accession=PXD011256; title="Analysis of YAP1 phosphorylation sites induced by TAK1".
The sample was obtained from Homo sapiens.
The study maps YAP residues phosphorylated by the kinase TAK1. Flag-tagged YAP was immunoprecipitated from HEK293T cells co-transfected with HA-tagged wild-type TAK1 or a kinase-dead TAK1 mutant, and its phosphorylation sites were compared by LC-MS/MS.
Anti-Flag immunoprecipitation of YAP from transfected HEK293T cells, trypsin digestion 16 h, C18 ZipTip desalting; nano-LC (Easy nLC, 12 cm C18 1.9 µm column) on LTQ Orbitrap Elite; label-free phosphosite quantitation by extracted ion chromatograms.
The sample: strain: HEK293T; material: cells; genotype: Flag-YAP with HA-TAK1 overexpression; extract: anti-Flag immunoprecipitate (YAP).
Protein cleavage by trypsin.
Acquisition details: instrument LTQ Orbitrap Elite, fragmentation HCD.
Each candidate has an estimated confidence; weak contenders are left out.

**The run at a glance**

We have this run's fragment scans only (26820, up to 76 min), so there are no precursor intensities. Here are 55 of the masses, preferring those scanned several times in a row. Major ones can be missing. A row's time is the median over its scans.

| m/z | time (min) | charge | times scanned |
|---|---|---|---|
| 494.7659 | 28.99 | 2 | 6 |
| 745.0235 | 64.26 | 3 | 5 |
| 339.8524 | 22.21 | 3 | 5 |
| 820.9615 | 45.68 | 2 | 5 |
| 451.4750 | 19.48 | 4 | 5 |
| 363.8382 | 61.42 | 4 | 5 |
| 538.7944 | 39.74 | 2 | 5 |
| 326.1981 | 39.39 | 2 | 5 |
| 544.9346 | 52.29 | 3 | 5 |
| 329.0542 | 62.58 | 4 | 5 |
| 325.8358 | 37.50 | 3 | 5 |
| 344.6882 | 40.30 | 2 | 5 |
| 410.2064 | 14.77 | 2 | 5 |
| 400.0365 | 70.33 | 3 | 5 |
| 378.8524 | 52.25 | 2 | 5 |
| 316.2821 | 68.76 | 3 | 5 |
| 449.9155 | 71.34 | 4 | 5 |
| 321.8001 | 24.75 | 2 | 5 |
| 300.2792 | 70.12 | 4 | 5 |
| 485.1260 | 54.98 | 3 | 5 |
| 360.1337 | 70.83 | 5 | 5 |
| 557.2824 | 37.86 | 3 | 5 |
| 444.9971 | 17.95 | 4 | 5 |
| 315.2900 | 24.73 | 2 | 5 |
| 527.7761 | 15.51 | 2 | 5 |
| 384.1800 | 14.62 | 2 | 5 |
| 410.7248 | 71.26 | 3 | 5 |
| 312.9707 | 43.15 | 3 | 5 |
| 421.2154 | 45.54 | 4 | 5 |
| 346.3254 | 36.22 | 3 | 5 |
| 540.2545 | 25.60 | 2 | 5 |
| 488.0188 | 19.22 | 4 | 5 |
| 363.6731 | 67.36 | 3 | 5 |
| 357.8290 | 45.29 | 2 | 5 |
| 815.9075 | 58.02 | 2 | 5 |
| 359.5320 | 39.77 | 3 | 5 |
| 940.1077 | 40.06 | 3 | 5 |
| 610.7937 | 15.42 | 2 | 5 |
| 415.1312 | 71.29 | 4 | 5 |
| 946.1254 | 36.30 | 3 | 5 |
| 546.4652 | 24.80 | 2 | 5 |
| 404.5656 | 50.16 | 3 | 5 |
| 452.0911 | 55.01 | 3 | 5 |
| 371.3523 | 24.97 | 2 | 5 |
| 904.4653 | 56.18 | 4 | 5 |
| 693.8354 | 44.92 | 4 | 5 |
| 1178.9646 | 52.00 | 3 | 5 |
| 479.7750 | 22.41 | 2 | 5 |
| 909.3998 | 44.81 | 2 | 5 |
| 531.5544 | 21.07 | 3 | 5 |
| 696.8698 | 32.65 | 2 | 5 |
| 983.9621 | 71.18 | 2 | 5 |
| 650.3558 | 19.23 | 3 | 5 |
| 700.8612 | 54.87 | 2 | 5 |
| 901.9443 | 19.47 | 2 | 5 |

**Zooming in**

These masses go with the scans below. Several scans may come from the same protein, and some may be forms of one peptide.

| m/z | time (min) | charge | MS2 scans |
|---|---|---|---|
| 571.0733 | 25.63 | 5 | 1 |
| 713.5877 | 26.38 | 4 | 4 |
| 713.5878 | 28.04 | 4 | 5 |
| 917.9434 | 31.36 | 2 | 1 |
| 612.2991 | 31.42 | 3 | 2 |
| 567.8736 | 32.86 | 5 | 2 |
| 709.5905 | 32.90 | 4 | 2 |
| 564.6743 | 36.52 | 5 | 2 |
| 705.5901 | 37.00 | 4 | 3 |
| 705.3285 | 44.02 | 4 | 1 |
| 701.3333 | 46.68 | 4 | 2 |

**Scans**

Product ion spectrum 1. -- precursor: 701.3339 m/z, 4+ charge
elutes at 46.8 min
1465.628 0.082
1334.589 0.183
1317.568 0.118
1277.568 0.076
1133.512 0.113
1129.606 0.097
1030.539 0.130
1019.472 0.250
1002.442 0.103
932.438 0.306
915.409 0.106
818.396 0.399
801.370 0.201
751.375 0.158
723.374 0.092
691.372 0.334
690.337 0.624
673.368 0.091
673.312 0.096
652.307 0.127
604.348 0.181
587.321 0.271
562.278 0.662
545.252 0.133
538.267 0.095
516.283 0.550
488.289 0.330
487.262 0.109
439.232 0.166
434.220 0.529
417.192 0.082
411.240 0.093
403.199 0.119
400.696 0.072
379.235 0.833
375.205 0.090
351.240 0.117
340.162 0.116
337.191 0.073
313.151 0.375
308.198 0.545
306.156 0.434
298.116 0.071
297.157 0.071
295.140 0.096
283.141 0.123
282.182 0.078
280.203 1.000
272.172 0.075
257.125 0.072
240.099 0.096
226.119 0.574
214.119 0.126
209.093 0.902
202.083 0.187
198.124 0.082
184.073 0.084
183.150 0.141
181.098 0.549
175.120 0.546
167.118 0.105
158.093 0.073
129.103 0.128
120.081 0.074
Peak labels: 175.120 = y1 +R, 434.220 = y3 +QM, 562.278 = y4 +Q, 690.337 = y5 +Q, 818.396 = y6 +Q, 932.438 = y7 +N, 1019.472 = y8 +S, 1133.512 = y9 +N, 1277.568 = y11 +GS, 1334.589 = y12 +G, 1465.628 = y13 +M, 209.093 = b2 +(pyro)-QP, 403.199 = b4 +PP, 516.283 = b5 +L, 587.321 = b6 +A, 158.093 = y1-NH3, 417.192 = y3-NH3, 545.252 = y4-NH3, 673.312 = y5-NH3, 801.370 = y6-NH3, 915.409 = y7-NH3, 1002.442 = y8-NH3, 1317.568 = y12-NH3, 181.098 = a2, 375.205 = a4, 488.289 = a5, 184.073 = internal SN-H2O, 198.124 = internal PQ-CO, 202.083 = internal SN, 214.119 = internal GGV, 226.119 = internal PQ, 257.125 = internal QQ, 282.182 = internal PLA, 283.141 = internal PQG, 295.140 = internal PQS-H2O, 297.157 = internal APQ, 308.198 = internal PPL, 313.151 = internal PQS, 340.162 = internal PQGG, 379.235 = internal PPLA, 439.232 = internal PQGGV, 538.267 = internal PQSPQ, 604.348 = internal PPLAPQ
Call: (pyro)-QPPPLAPQSPQGGVMGGSNSNQQQQMR
Conf.: 99%

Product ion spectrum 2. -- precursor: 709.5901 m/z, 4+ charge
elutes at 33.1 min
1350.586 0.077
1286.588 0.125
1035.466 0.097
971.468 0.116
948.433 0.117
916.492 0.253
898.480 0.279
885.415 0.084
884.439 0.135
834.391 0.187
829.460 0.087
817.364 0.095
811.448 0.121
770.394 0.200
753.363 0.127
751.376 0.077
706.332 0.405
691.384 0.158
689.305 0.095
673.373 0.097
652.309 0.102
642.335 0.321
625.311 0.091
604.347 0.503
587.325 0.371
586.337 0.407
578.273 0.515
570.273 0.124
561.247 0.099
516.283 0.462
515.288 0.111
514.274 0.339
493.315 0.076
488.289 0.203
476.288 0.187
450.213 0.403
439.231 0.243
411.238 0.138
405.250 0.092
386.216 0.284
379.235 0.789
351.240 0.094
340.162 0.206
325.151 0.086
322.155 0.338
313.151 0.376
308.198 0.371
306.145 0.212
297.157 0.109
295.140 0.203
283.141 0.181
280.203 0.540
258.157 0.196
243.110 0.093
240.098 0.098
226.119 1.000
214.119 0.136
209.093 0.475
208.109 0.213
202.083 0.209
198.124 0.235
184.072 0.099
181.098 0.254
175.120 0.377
Peak labels: 175.120 = y1 +R, 322.155 = y2 +M(ox), 450.213 = y3 +Q, 578.273 = y4 +Q, 706.332 = y5 +Q, 834.391 = y6 +Q, 948.433 = y7 +N, 1035.466 = y8 +S, 1350.586 = y12, 226.119 = b2 +QP, 604.347 = b6, 829.460 = b8 +PQ, 916.492 = b9 +S, 258.157 = y2-CH4SO, 386.216 = y3-CH4SO, 514.274 = y4-CH4SO, 561.247 = y4-NH3, 642.335 = y5-CH4SO, 689.305 = y5-NH3, 770.394 = y6-CH4SO, 817.364 = y6-NH3, 884.439 = y7-CH4SO, 971.468 = y8-CH4SO, 1286.588 = y12-CH4SO, 208.109 = b2-H2O, 209.093 = b2-NH3, 306.145 = b3-NH3, 516.283 = b5-NH3, 586.337 = b6-H2O, 587.325 = b6-NH3, 811.448 = b8-H2O, 898.480 = b9-H2O, 198.124 = a2, 184.072 = internal SN-H2O, 202.083 = internal SN, 214.119 = internal GGV, 243.110 = internal NQ, 283.141 = internal PQG, 295.140 = internal PQS-H2O, 297.157 = internal APQ, 308.198 = internal PPL, 313.151 = internal PQS, 340.162 = internal PQGG, 379.235 = internal PPLA, 405.250 = internal PPPL, 439.231 = internal PQGGV, 476.288 = internal PPPLA, 570.273 = internal PQGGVM
Call: QPPPLAPQSPQGGVMGGSNSNQQQQM(ox)R
Conf.: 99%

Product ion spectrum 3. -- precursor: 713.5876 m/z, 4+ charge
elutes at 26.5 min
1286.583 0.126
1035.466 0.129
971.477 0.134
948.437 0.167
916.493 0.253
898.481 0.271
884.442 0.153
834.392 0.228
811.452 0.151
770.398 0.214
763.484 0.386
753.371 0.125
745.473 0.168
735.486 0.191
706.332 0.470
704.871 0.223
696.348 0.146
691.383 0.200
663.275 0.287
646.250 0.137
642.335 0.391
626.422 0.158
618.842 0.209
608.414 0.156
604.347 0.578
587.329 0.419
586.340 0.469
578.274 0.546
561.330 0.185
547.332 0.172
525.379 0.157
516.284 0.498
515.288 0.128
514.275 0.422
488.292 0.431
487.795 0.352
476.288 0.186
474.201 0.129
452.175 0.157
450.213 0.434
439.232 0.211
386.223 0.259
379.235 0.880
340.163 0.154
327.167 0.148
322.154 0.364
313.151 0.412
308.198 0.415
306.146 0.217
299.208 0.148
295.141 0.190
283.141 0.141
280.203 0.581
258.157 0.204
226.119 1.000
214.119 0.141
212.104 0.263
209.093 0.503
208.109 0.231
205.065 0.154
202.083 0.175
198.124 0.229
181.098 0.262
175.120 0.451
Relative to scan 2, this peptide measures about 15.99 Da heavier. Recurring here: scan 2's y1, y2, y3, y4, y5, y6, y7 and y8.
Peak labels: 175.120 = y1 +R, 322.154 = y2 +M(ox), 450.213 = y3 +Q, 578.274 = y4 +Q, 706.332 = y5 +Q, 834.392 = y6 +Q, 948.437 = y7 +N, 1035.466 = y8 +S, 226.119 = b2 +QP, 604.347 = b6, 916.493 = b9 +PQS, 258.157 = y2-CH4SO, 514.275 = y4-CH4SO, 642.335 = y5-CH4SO, 770.398 = y6-CH4SO, 884.442 = y7-CH4SO, 1286.583 = y12-CH4SO, 208.109 = b2-H2O, 209.093 = b2-NH3, 306.146 = b3-NH3, 516.284 = b5-NH3, 586.340 = b6-H2O, 811.452 = b8-H2O, 898.481 = b9-H2O, 198.124 = a2, 202.083 = internal SN, 205.065 = internal M(ox)G, 214.119 = internal GGV, 283.141 = internal PQG, 295.141 = internal PQS-H2O, 308.198 = internal PPL, 313.151 = internal PQS, 340.163 = internal PQGG, 379.235 = internal PPLA, 439.232 = internal PQGGV, 476.288 = internal PPPLA
Call: QPPPLAPQSPQGGVM(ox)GGSNSNQQQQM(ox)R
Conf.: 90%

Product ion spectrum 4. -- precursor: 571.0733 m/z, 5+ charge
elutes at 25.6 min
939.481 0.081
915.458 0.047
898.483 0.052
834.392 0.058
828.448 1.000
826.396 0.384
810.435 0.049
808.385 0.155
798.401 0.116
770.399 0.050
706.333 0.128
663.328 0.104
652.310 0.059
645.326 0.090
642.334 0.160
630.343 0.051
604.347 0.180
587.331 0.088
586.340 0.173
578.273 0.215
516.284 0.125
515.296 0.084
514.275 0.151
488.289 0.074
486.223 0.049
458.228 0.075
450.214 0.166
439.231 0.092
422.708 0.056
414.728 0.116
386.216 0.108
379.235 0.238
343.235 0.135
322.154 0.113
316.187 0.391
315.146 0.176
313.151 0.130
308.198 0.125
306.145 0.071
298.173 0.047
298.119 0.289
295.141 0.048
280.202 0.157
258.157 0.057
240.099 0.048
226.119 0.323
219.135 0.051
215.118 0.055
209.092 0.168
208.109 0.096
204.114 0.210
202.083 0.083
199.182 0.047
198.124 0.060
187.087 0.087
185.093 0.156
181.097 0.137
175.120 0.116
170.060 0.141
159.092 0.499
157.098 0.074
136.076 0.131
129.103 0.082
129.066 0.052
Same neutral mass as scan 3, in a different charge state. Recurring here: that scan's b2, b6, y1, y2, y3, y4, y5 and y6.
Peak labels: 175.120 = y1 +R, 322.154 = y2 +M(ox), 450.214 = y3 +Q, 578.273 = y4 +Q, 706.333 = y5 +Q, 834.392 = y6 +Q, 226.119 = b2 +QP, 604.347 = b6, 258.157 = y2-CH4SO, 386.216 = y3-CH4SO, 514.275 = y4-CH4SO, 642.334 = y5-CH4SO, 208.109 = b2-H2O, 209.092 = b2-NH3, 306.145 = b3-NH3, 515.296 = b5-H2O, 516.284 = b5-NH3, 586.340 = b6-H2O, 898.483 = b9-H2O, 198.124 = a2, 202.083 = internal GGS, 295.141 = internal PQS-H2O, 308.198 = internal PPL, 313.151 = internal PQS, 379.235 = internal PPLA, 439.231 = internal PQGGV
Call: QPPPLAPQSPQGGVM(ox)GGSNSNQQQQM(ox)R
Conf.: 90%

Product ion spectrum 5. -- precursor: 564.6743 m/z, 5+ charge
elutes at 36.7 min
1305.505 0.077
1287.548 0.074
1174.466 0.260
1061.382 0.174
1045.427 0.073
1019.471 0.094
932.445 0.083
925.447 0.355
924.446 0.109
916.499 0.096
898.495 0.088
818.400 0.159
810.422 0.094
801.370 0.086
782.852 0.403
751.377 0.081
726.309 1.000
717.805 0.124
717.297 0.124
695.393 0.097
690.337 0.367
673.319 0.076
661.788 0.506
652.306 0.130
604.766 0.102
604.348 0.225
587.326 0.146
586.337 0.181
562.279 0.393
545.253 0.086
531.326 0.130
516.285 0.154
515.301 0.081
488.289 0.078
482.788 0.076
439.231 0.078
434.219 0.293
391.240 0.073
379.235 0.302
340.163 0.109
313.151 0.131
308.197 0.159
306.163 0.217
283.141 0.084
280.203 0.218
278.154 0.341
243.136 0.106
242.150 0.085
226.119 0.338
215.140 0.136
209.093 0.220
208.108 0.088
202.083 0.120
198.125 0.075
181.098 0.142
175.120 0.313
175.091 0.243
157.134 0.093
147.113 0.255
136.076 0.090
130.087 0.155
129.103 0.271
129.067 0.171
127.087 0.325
Against scan 2, this peptide measures about 16.00 Da lighter. Recurring here: that scan's b2, b6, b9 and y1. Shifted by that mass: scan 2's y2 to 306.163, y3 to 434.219, y4 to 562.279, y5 to 690.337, y6 to 818.400.
Peak labels: 175.120 = y1 +R, 306.163 = y2 +M, 434.219 = y3 +Q, 562.279 = y4 +Q, 690.337 = y5 +Q, 818.400 = y6 +Q, 932.445 = y7 +N, 1019.471 = y8 +S, 782.852 = y14^2, 226.119 = b2 +QP, 604.348 = b6, 916.499 = b9 +PQS, 545.253 = y4-NH3, 673.319 = y5-NH3, 801.370 = y6-NH3, 208.108 = b2-H2O, 209.093 = b2-NH3, 515.301 = b5-H2O, 516.285 = b5-NH3, 586.337 = b6-H2O, 587.326 = b6-NH3, 198.125 = a2, 202.083 = internal GGS, 283.141 = internal PQG, 308.197 = internal PPL, 313.151 = internal PQS, 340.163 = internal PQGG, 379.235 = internal PPLA, 439.231 = internal PQGGV
Call: QPPPLAPQSPQGGVMGGSNSNQQQQMR
Conf.: 90%

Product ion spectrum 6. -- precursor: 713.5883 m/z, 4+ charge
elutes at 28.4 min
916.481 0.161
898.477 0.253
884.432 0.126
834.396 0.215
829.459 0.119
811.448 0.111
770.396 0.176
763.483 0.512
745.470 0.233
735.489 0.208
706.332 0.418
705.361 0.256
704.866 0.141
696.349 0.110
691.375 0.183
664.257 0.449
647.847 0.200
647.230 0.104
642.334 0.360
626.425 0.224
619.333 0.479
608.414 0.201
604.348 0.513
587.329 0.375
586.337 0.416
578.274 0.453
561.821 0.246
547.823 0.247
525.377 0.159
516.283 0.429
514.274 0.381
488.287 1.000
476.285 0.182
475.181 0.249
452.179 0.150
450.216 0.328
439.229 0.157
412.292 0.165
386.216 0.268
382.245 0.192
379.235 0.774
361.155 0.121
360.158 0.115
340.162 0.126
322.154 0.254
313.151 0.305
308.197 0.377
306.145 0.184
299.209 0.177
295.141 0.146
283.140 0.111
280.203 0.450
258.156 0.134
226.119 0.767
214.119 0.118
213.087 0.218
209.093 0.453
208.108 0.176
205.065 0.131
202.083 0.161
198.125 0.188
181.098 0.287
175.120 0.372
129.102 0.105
Same precursor as scan 3, but 2 min later. The peaks in common include that scan's b2, b6, y1, y2, y3, y4, y5 and y6.
Peak labels: 175.120 = y1 +R, 322.154 = y2 +M(ox), 450.216 = y3 +Q, 578.274 = y4 +Q, 706.332 = y5 +Q, 834.396 = y6 +Q, 226.119 = b2 +QP, 604.348 = b6, 829.459 = b8 +PQ, 258.156 = y2-CH4SO, 386.216 = y3-CH4SO, 514.274 = y4-CH4SO, 642.334 = y5-CH4SO, 770.396 = y6-CH4SO, 884.432 = y7-CH4SO, 208.108 = b2-H2O, 209.093 = b2-NH3, 306.145 = b3-NH3, 516.283 = b5-NH3, 586.337 = b6-H2O, 811.448 = b8-H2O, 898.477 = b9-H2O, 198.125 = a2, 202.083 = internal GGS, 214.119 = internal GGV, 283.140 = internal PQG, 295.141 = internal PQS-H2O, 308.197 = internal PPL, 313.151 = internal PQS, 340.162 = internal PQGG, 361.155 = internal GGVM(ox), 379.235 = internal PPLA, 439.229 = internal PQGGV, 476.285 = internal PPPLA
Call: QPPPLAPQSPQGGVM(ox)GGSNSNQQQQM(ox)R
Conf.: 90%

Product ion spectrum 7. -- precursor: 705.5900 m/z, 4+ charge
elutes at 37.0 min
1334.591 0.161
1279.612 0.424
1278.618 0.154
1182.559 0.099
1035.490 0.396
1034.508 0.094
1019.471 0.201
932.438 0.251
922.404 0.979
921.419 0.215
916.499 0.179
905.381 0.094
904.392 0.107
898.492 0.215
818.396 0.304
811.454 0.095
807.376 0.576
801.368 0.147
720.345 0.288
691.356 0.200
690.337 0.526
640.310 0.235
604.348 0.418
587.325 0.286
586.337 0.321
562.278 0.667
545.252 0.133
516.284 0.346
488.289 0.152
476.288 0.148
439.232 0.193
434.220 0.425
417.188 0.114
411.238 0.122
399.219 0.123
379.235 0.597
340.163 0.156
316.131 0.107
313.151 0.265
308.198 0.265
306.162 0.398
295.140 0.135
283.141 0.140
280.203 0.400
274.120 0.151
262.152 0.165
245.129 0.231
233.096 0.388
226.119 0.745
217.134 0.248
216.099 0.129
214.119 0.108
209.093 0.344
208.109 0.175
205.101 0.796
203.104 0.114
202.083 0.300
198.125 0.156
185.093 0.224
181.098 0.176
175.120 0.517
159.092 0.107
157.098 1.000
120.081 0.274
The same neutral mass as scan 5, in a different charge state and at about the same time. Shared peaks include scan 5's y1, y2, y3, y4, y5, y6, y7 and y8.
Peak labels: 175.120 = y1 +R, 306.162 = y2 +M, 434.220 = y3 +Q, 562.278 = y4 +Q, 690.337 = y5 +Q, 818.396 = y6 +Q, 932.438 = y7 +N, 1019.471 = y8 +S, 1334.591 = y12, 226.119 = b2 +QP, 604.348 = b6, 916.499 = b9 +PQS, 545.252 = y4-NH3, 801.368 = y6-NH3, 208.109 = b2-H2O, 209.093 = b2-NH3, 516.284 = b5-NH3, 586.337 = b6-H2O, 587.325 = b6-NH3, 811.454 = b8-H2O, 198.125 = a2, 202.083 = internal GGS, 214.119 = internal GGV, 283.141 = internal PQG, 295.140 = internal PQS-H2O, 308.198 = internal PPL, 313.151 = internal PQS, 340.163 = internal PQGG, 379.235 = internal PPLA, 439.232 = internal PQGGV, 476.288 = internal PPPLA
Call: QPPPLAPQSPQGGVMGGSNSNQQQQMR
Conf.: 90%

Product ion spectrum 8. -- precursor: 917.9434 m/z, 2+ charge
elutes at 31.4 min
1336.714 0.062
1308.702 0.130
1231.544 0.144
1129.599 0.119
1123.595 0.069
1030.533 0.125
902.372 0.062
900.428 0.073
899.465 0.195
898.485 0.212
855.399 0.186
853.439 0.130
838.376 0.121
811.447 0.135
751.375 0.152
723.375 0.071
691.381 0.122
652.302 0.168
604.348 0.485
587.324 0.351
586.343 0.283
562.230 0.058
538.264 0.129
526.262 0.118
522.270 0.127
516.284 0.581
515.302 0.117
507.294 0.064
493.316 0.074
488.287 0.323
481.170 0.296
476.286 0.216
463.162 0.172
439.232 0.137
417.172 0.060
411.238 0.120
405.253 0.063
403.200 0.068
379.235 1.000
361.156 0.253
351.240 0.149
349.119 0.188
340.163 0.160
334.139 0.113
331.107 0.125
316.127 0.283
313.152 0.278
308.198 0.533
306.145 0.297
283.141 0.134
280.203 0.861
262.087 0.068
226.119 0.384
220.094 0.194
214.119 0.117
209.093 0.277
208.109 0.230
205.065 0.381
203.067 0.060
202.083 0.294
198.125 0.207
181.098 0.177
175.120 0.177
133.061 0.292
Peak labels: 133.061 = y1 +N, 220.094 = y2 +S, 334.139 = y4 +GG, 481.170 = y5 +M(ox), 1231.544 = y13, 226.119 = b2 +QP, 604.348 = b6, 202.083 = y2-H2O, 203.067 = y2-NH3, 316.127 = y4-H2O, 417.172 = y5-CH4SO, 463.162 = y5-H2O, 562.230 = y6-H2O, 855.399 = y10-CH4SO, 902.372 = y10-NH3, 208.109 = b2-H2O, 209.093 = b2-NH3, 306.145 = b3-NH3, 403.200 = b4-NH3, 515.302 = b5-H2O, 516.284 = b5-NH3, 587.324 = b6-NH3, 811.447 = b8-H2O, 898.485 = b9-H2O, 899.465 = b9-NH3, 1123.595 = b11-H2O, 1336.714 = b14-H2O, 198.125 = a2, 205.065 = internal M(ox)G, 214.119 = internal GGV, 262.087 = internal M(ox)GG, 283.141 = internal PQG, 308.198 = internal PPL, 313.152 = internal PQS, 340.163 = internal PQGG, 349.119 = internal M(ox)GGS, 361.156 = internal GGVM(ox), 379.235 = internal PPLA, 405.253 = internal PPPL, 439.232 = internal PQGGV, 476.286 = internal PPPLA, 507.294 = internal PLAPQ, 538.264 = internal PQSPQ
Call: QPPPLAPQSPQGGVM(ox)GGSN
Conf.: 90%

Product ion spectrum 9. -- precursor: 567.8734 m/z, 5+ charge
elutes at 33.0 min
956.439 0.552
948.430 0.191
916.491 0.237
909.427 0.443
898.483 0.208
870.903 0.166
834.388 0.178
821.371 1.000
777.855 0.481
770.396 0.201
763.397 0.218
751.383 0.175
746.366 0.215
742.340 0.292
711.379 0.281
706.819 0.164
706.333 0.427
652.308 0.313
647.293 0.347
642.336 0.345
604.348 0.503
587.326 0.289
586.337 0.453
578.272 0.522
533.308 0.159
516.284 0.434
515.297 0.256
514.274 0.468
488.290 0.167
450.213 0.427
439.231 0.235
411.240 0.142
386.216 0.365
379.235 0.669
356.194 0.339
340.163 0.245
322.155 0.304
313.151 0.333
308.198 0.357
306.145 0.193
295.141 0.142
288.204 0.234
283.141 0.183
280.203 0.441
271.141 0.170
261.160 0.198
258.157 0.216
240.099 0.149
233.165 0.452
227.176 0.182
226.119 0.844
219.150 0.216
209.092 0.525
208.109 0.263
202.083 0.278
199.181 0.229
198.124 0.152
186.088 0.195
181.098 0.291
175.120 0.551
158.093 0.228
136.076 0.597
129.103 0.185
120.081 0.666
Same neutral mass as scan 2, in a different charge state and at about the same time. Shared peaks include that scan's b9, y1, y2, y3, y4, y5, y6 and y7.
Peak labels: 175.120 = y1 +R, 322.155 = y2 +M(ox), 450.213 = y3 +Q, 578.272 = y4 +Q, 706.333 = y5 +Q, 834.388 = y6 +Q, 948.430 = y7 +N, 647.293 = y11^2, 226.119 = b2 +QP, 533.308 = b5 +PPL, 604.348 = b6 +A, 916.491 = b9 +PQS, 158.093 = y1-NH3, 258.157 = y2-CH4SO, 386.216 = y3-CH4SO, 514.274 = y4-CH4SO, 642.336 = y5-CH4SO, 770.396 = y6-CH4SO, 208.109 = b2-H2O, 209.092 = b2-NH3, 306.145 = b3-NH3, 515.297 = b5-H2O, 516.284 = b5-NH3, 586.337 = b6-H2O, 587.326 = b6-NH3, 898.483 = b9-H2O, 198.124 = a2, 202.083 = internal GGS, 283.141 = internal PQG, 295.141 = internal PQS-H2O, 308.198 = internal PPL, 313.151 = internal PQS, 340.163 = internal PQGG, 379.235 = internal PPLA, 439.231 = internal PQGGV
Call: QPPPLAPQSPQGGVMGGSNSNQQQQM(ox)R
Conf.: 90%

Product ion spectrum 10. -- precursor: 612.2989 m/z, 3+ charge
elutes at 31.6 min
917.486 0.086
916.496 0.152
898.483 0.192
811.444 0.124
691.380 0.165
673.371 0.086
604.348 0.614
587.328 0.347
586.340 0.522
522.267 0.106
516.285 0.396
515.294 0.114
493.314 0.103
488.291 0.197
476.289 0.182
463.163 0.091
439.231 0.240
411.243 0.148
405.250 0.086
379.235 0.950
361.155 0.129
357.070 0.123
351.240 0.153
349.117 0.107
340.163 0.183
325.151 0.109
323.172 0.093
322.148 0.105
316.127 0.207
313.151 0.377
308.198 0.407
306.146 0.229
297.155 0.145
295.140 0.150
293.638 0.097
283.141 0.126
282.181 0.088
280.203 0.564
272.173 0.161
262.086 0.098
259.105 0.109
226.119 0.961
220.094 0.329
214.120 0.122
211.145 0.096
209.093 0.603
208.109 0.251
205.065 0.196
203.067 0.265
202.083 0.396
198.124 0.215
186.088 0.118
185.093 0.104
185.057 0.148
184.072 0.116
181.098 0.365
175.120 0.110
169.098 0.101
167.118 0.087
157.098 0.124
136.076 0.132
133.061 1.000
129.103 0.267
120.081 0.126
The same neutral mass as scan 8, in a different charge state and at about the same time. Recurring here: scan 8's b2, b6, y1 and y2.
Peak labels: 133.061 = y1 +N, 220.094 = y2 +S, 226.119 = b2 +QP, 323.172 = b3 +P, 604.348 = b6 +PLA, 916.496 = b9 +PQS, 202.083 = y2-H2O, 203.067 = y2-NH3, 259.105 = y3-H2O, 316.127 = y4-H2O, 463.163 = y5-H2O, 208.109 = b2-H2O, 209.093 = b2-NH3, 306.146 = b3-NH3, 515.294 = b5-H2O, 516.285 = b5-NH3, 586.340 = b6-H2O, 811.444 = b8-H2O, 898.483 = b9-H2O, 198.124 = a2, 129.103 = internal GV-CO, 157.098 = internal GV, 169.098 = internal AP, 185.093 = internal SP, 186.088 = internal QG, 205.065 = internal M(ox)G, 211.145 = internal PL, 214.120 = internal GGV, 262.086 = internal M(ox)GG, 282.181 = internal PLA, 283.141 = internal PQG, 295.140 = internal PQS-H2O, 297.155 = internal APQ, 308.198 = internal PPL, 313.151 = internal PQS, 340.163 = internal PQGG, 349.117 = internal M(ox)GGS, 361.155 = internal GGVM(ox), 379.235 = internal PPLA, 405.250 = internal PPPL, 439.231 = internal PQGGV, 476.289 = internal PPPLA
Call: QPPPLAPQSPQGGVM(ox)GGSN
Conf.: 90%

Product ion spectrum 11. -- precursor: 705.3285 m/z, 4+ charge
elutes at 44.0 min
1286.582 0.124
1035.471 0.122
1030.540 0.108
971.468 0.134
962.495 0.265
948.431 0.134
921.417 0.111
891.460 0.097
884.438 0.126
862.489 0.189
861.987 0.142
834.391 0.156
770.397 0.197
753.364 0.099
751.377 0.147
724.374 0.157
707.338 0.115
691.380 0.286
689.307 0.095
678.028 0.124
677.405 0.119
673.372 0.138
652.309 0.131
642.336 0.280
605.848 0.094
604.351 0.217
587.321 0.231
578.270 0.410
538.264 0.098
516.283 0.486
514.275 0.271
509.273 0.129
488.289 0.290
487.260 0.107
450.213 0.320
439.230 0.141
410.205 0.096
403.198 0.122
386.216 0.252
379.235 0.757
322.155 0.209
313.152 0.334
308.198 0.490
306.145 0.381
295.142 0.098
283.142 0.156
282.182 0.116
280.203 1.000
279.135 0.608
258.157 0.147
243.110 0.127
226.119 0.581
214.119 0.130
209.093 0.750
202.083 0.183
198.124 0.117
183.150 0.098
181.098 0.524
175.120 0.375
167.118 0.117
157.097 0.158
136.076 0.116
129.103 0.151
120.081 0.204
Against scan 1, the neutral mass is about 15.98 Da heavier. Shared peaks include scan 1's b2, b4, b5, b6 and y1. Moved by the same mass: that scan's y4 to 578.270, y6 to 834.391, y7 to 948.431, y8 to 1035.471.
Peak labels: 175.120 = y1 +R, 322.155 = y2 +M(ox), 450.213 = y3 +Q, 578.270 = y4 +Q, 834.391 = y6 +QQ, 948.431 = y7 +N, 1035.471 = y8 +S, 209.093 = b2 +(pyro)-QP, 306.145 = b3 +P, 403.198 = b4 +P, 516.283 = b5 +L, 587.321 = b6 +A, 258.157 = y2-CH4SO, 386.216 = y3-CH4SO, 514.275 = y4-CH4SO, 642.336 = y5-CH4SO, 689.307 = y5-NH3, 770.397 = y6-CH4SO, 884.438 = y7-CH4SO, 971.468 = y8-CH4SO, 1286.582 = y12-CH4SO, 181.098 = a2, 488.289 = a5, 202.083 = internal GGS, 214.119 = internal GGV, 243.110 = internal QGG, 282.182 = internal PLA, 283.142 = internal PQG, 295.142 = internal PQS-H2O, 308.198 = internal PPL, 313.152 = internal PQS, 379.235 = internal PPLA, 410.205 = internal PQSP, 439.230 = internal PQGGV, 538.264 = internal PQSPQ, 604.351 = internal PPLAPQ
Call: (pyro)-QPPPLAPQSPQGGVMGGSNSNQQQQM(ox)R
Conf.: 90%

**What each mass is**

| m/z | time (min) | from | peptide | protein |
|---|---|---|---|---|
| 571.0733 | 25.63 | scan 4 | QPPPLAPQSPQGGVM(ox)GGSNSNQQQQM(ox)R | YAP1 |
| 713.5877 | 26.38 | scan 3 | QPPPLAPQSPQGGVM(ox)GGSNSNQQQQM(ox)R | YAP1 |
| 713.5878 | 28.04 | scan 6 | QPPPLAPQSPQGGVM(ox)GGSNSNQQQQM(ox)R | YAP1 |
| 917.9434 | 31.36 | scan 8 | QPPPLAPQSPQGGVM(ox)GGSN | YAP1 |
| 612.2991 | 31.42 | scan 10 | QPPPLAPQSPQGGVM(ox)GGSN | YAP1 |
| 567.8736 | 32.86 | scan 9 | QPPPLAPQSPQGGVMGGSNSNQQQQM(ox)R | YAP1 |
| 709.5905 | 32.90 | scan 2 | QPPPLAPQSPQGGVMGGSNSNQQQQM(ox)R | YAP1 |
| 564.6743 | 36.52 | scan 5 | QPPPLAPQSPQGGVMGGSNSNQQQQMR | YAP1 |
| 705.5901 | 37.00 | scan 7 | QPPPLAPQSPQGGVMGGSNSNQQQQMR | YAP1 |
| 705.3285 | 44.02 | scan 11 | (pyro)-QPPPLAPQSPQGGVMGGSNSNQQQQM(ox)R | YAP1 |
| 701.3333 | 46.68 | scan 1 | (pyro)-QPPPLAPQSPQGGVMGGSNSNQQQQMR | YAP1 |

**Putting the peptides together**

- Scans 1, 2, 3, 4, 5, 6, 7, 8, 9, 10 and 11: 2 peptides of Transcriptional coactivator YAP1 (YAP1, P46937). These scans cover residues 281-307 of its 504 residues.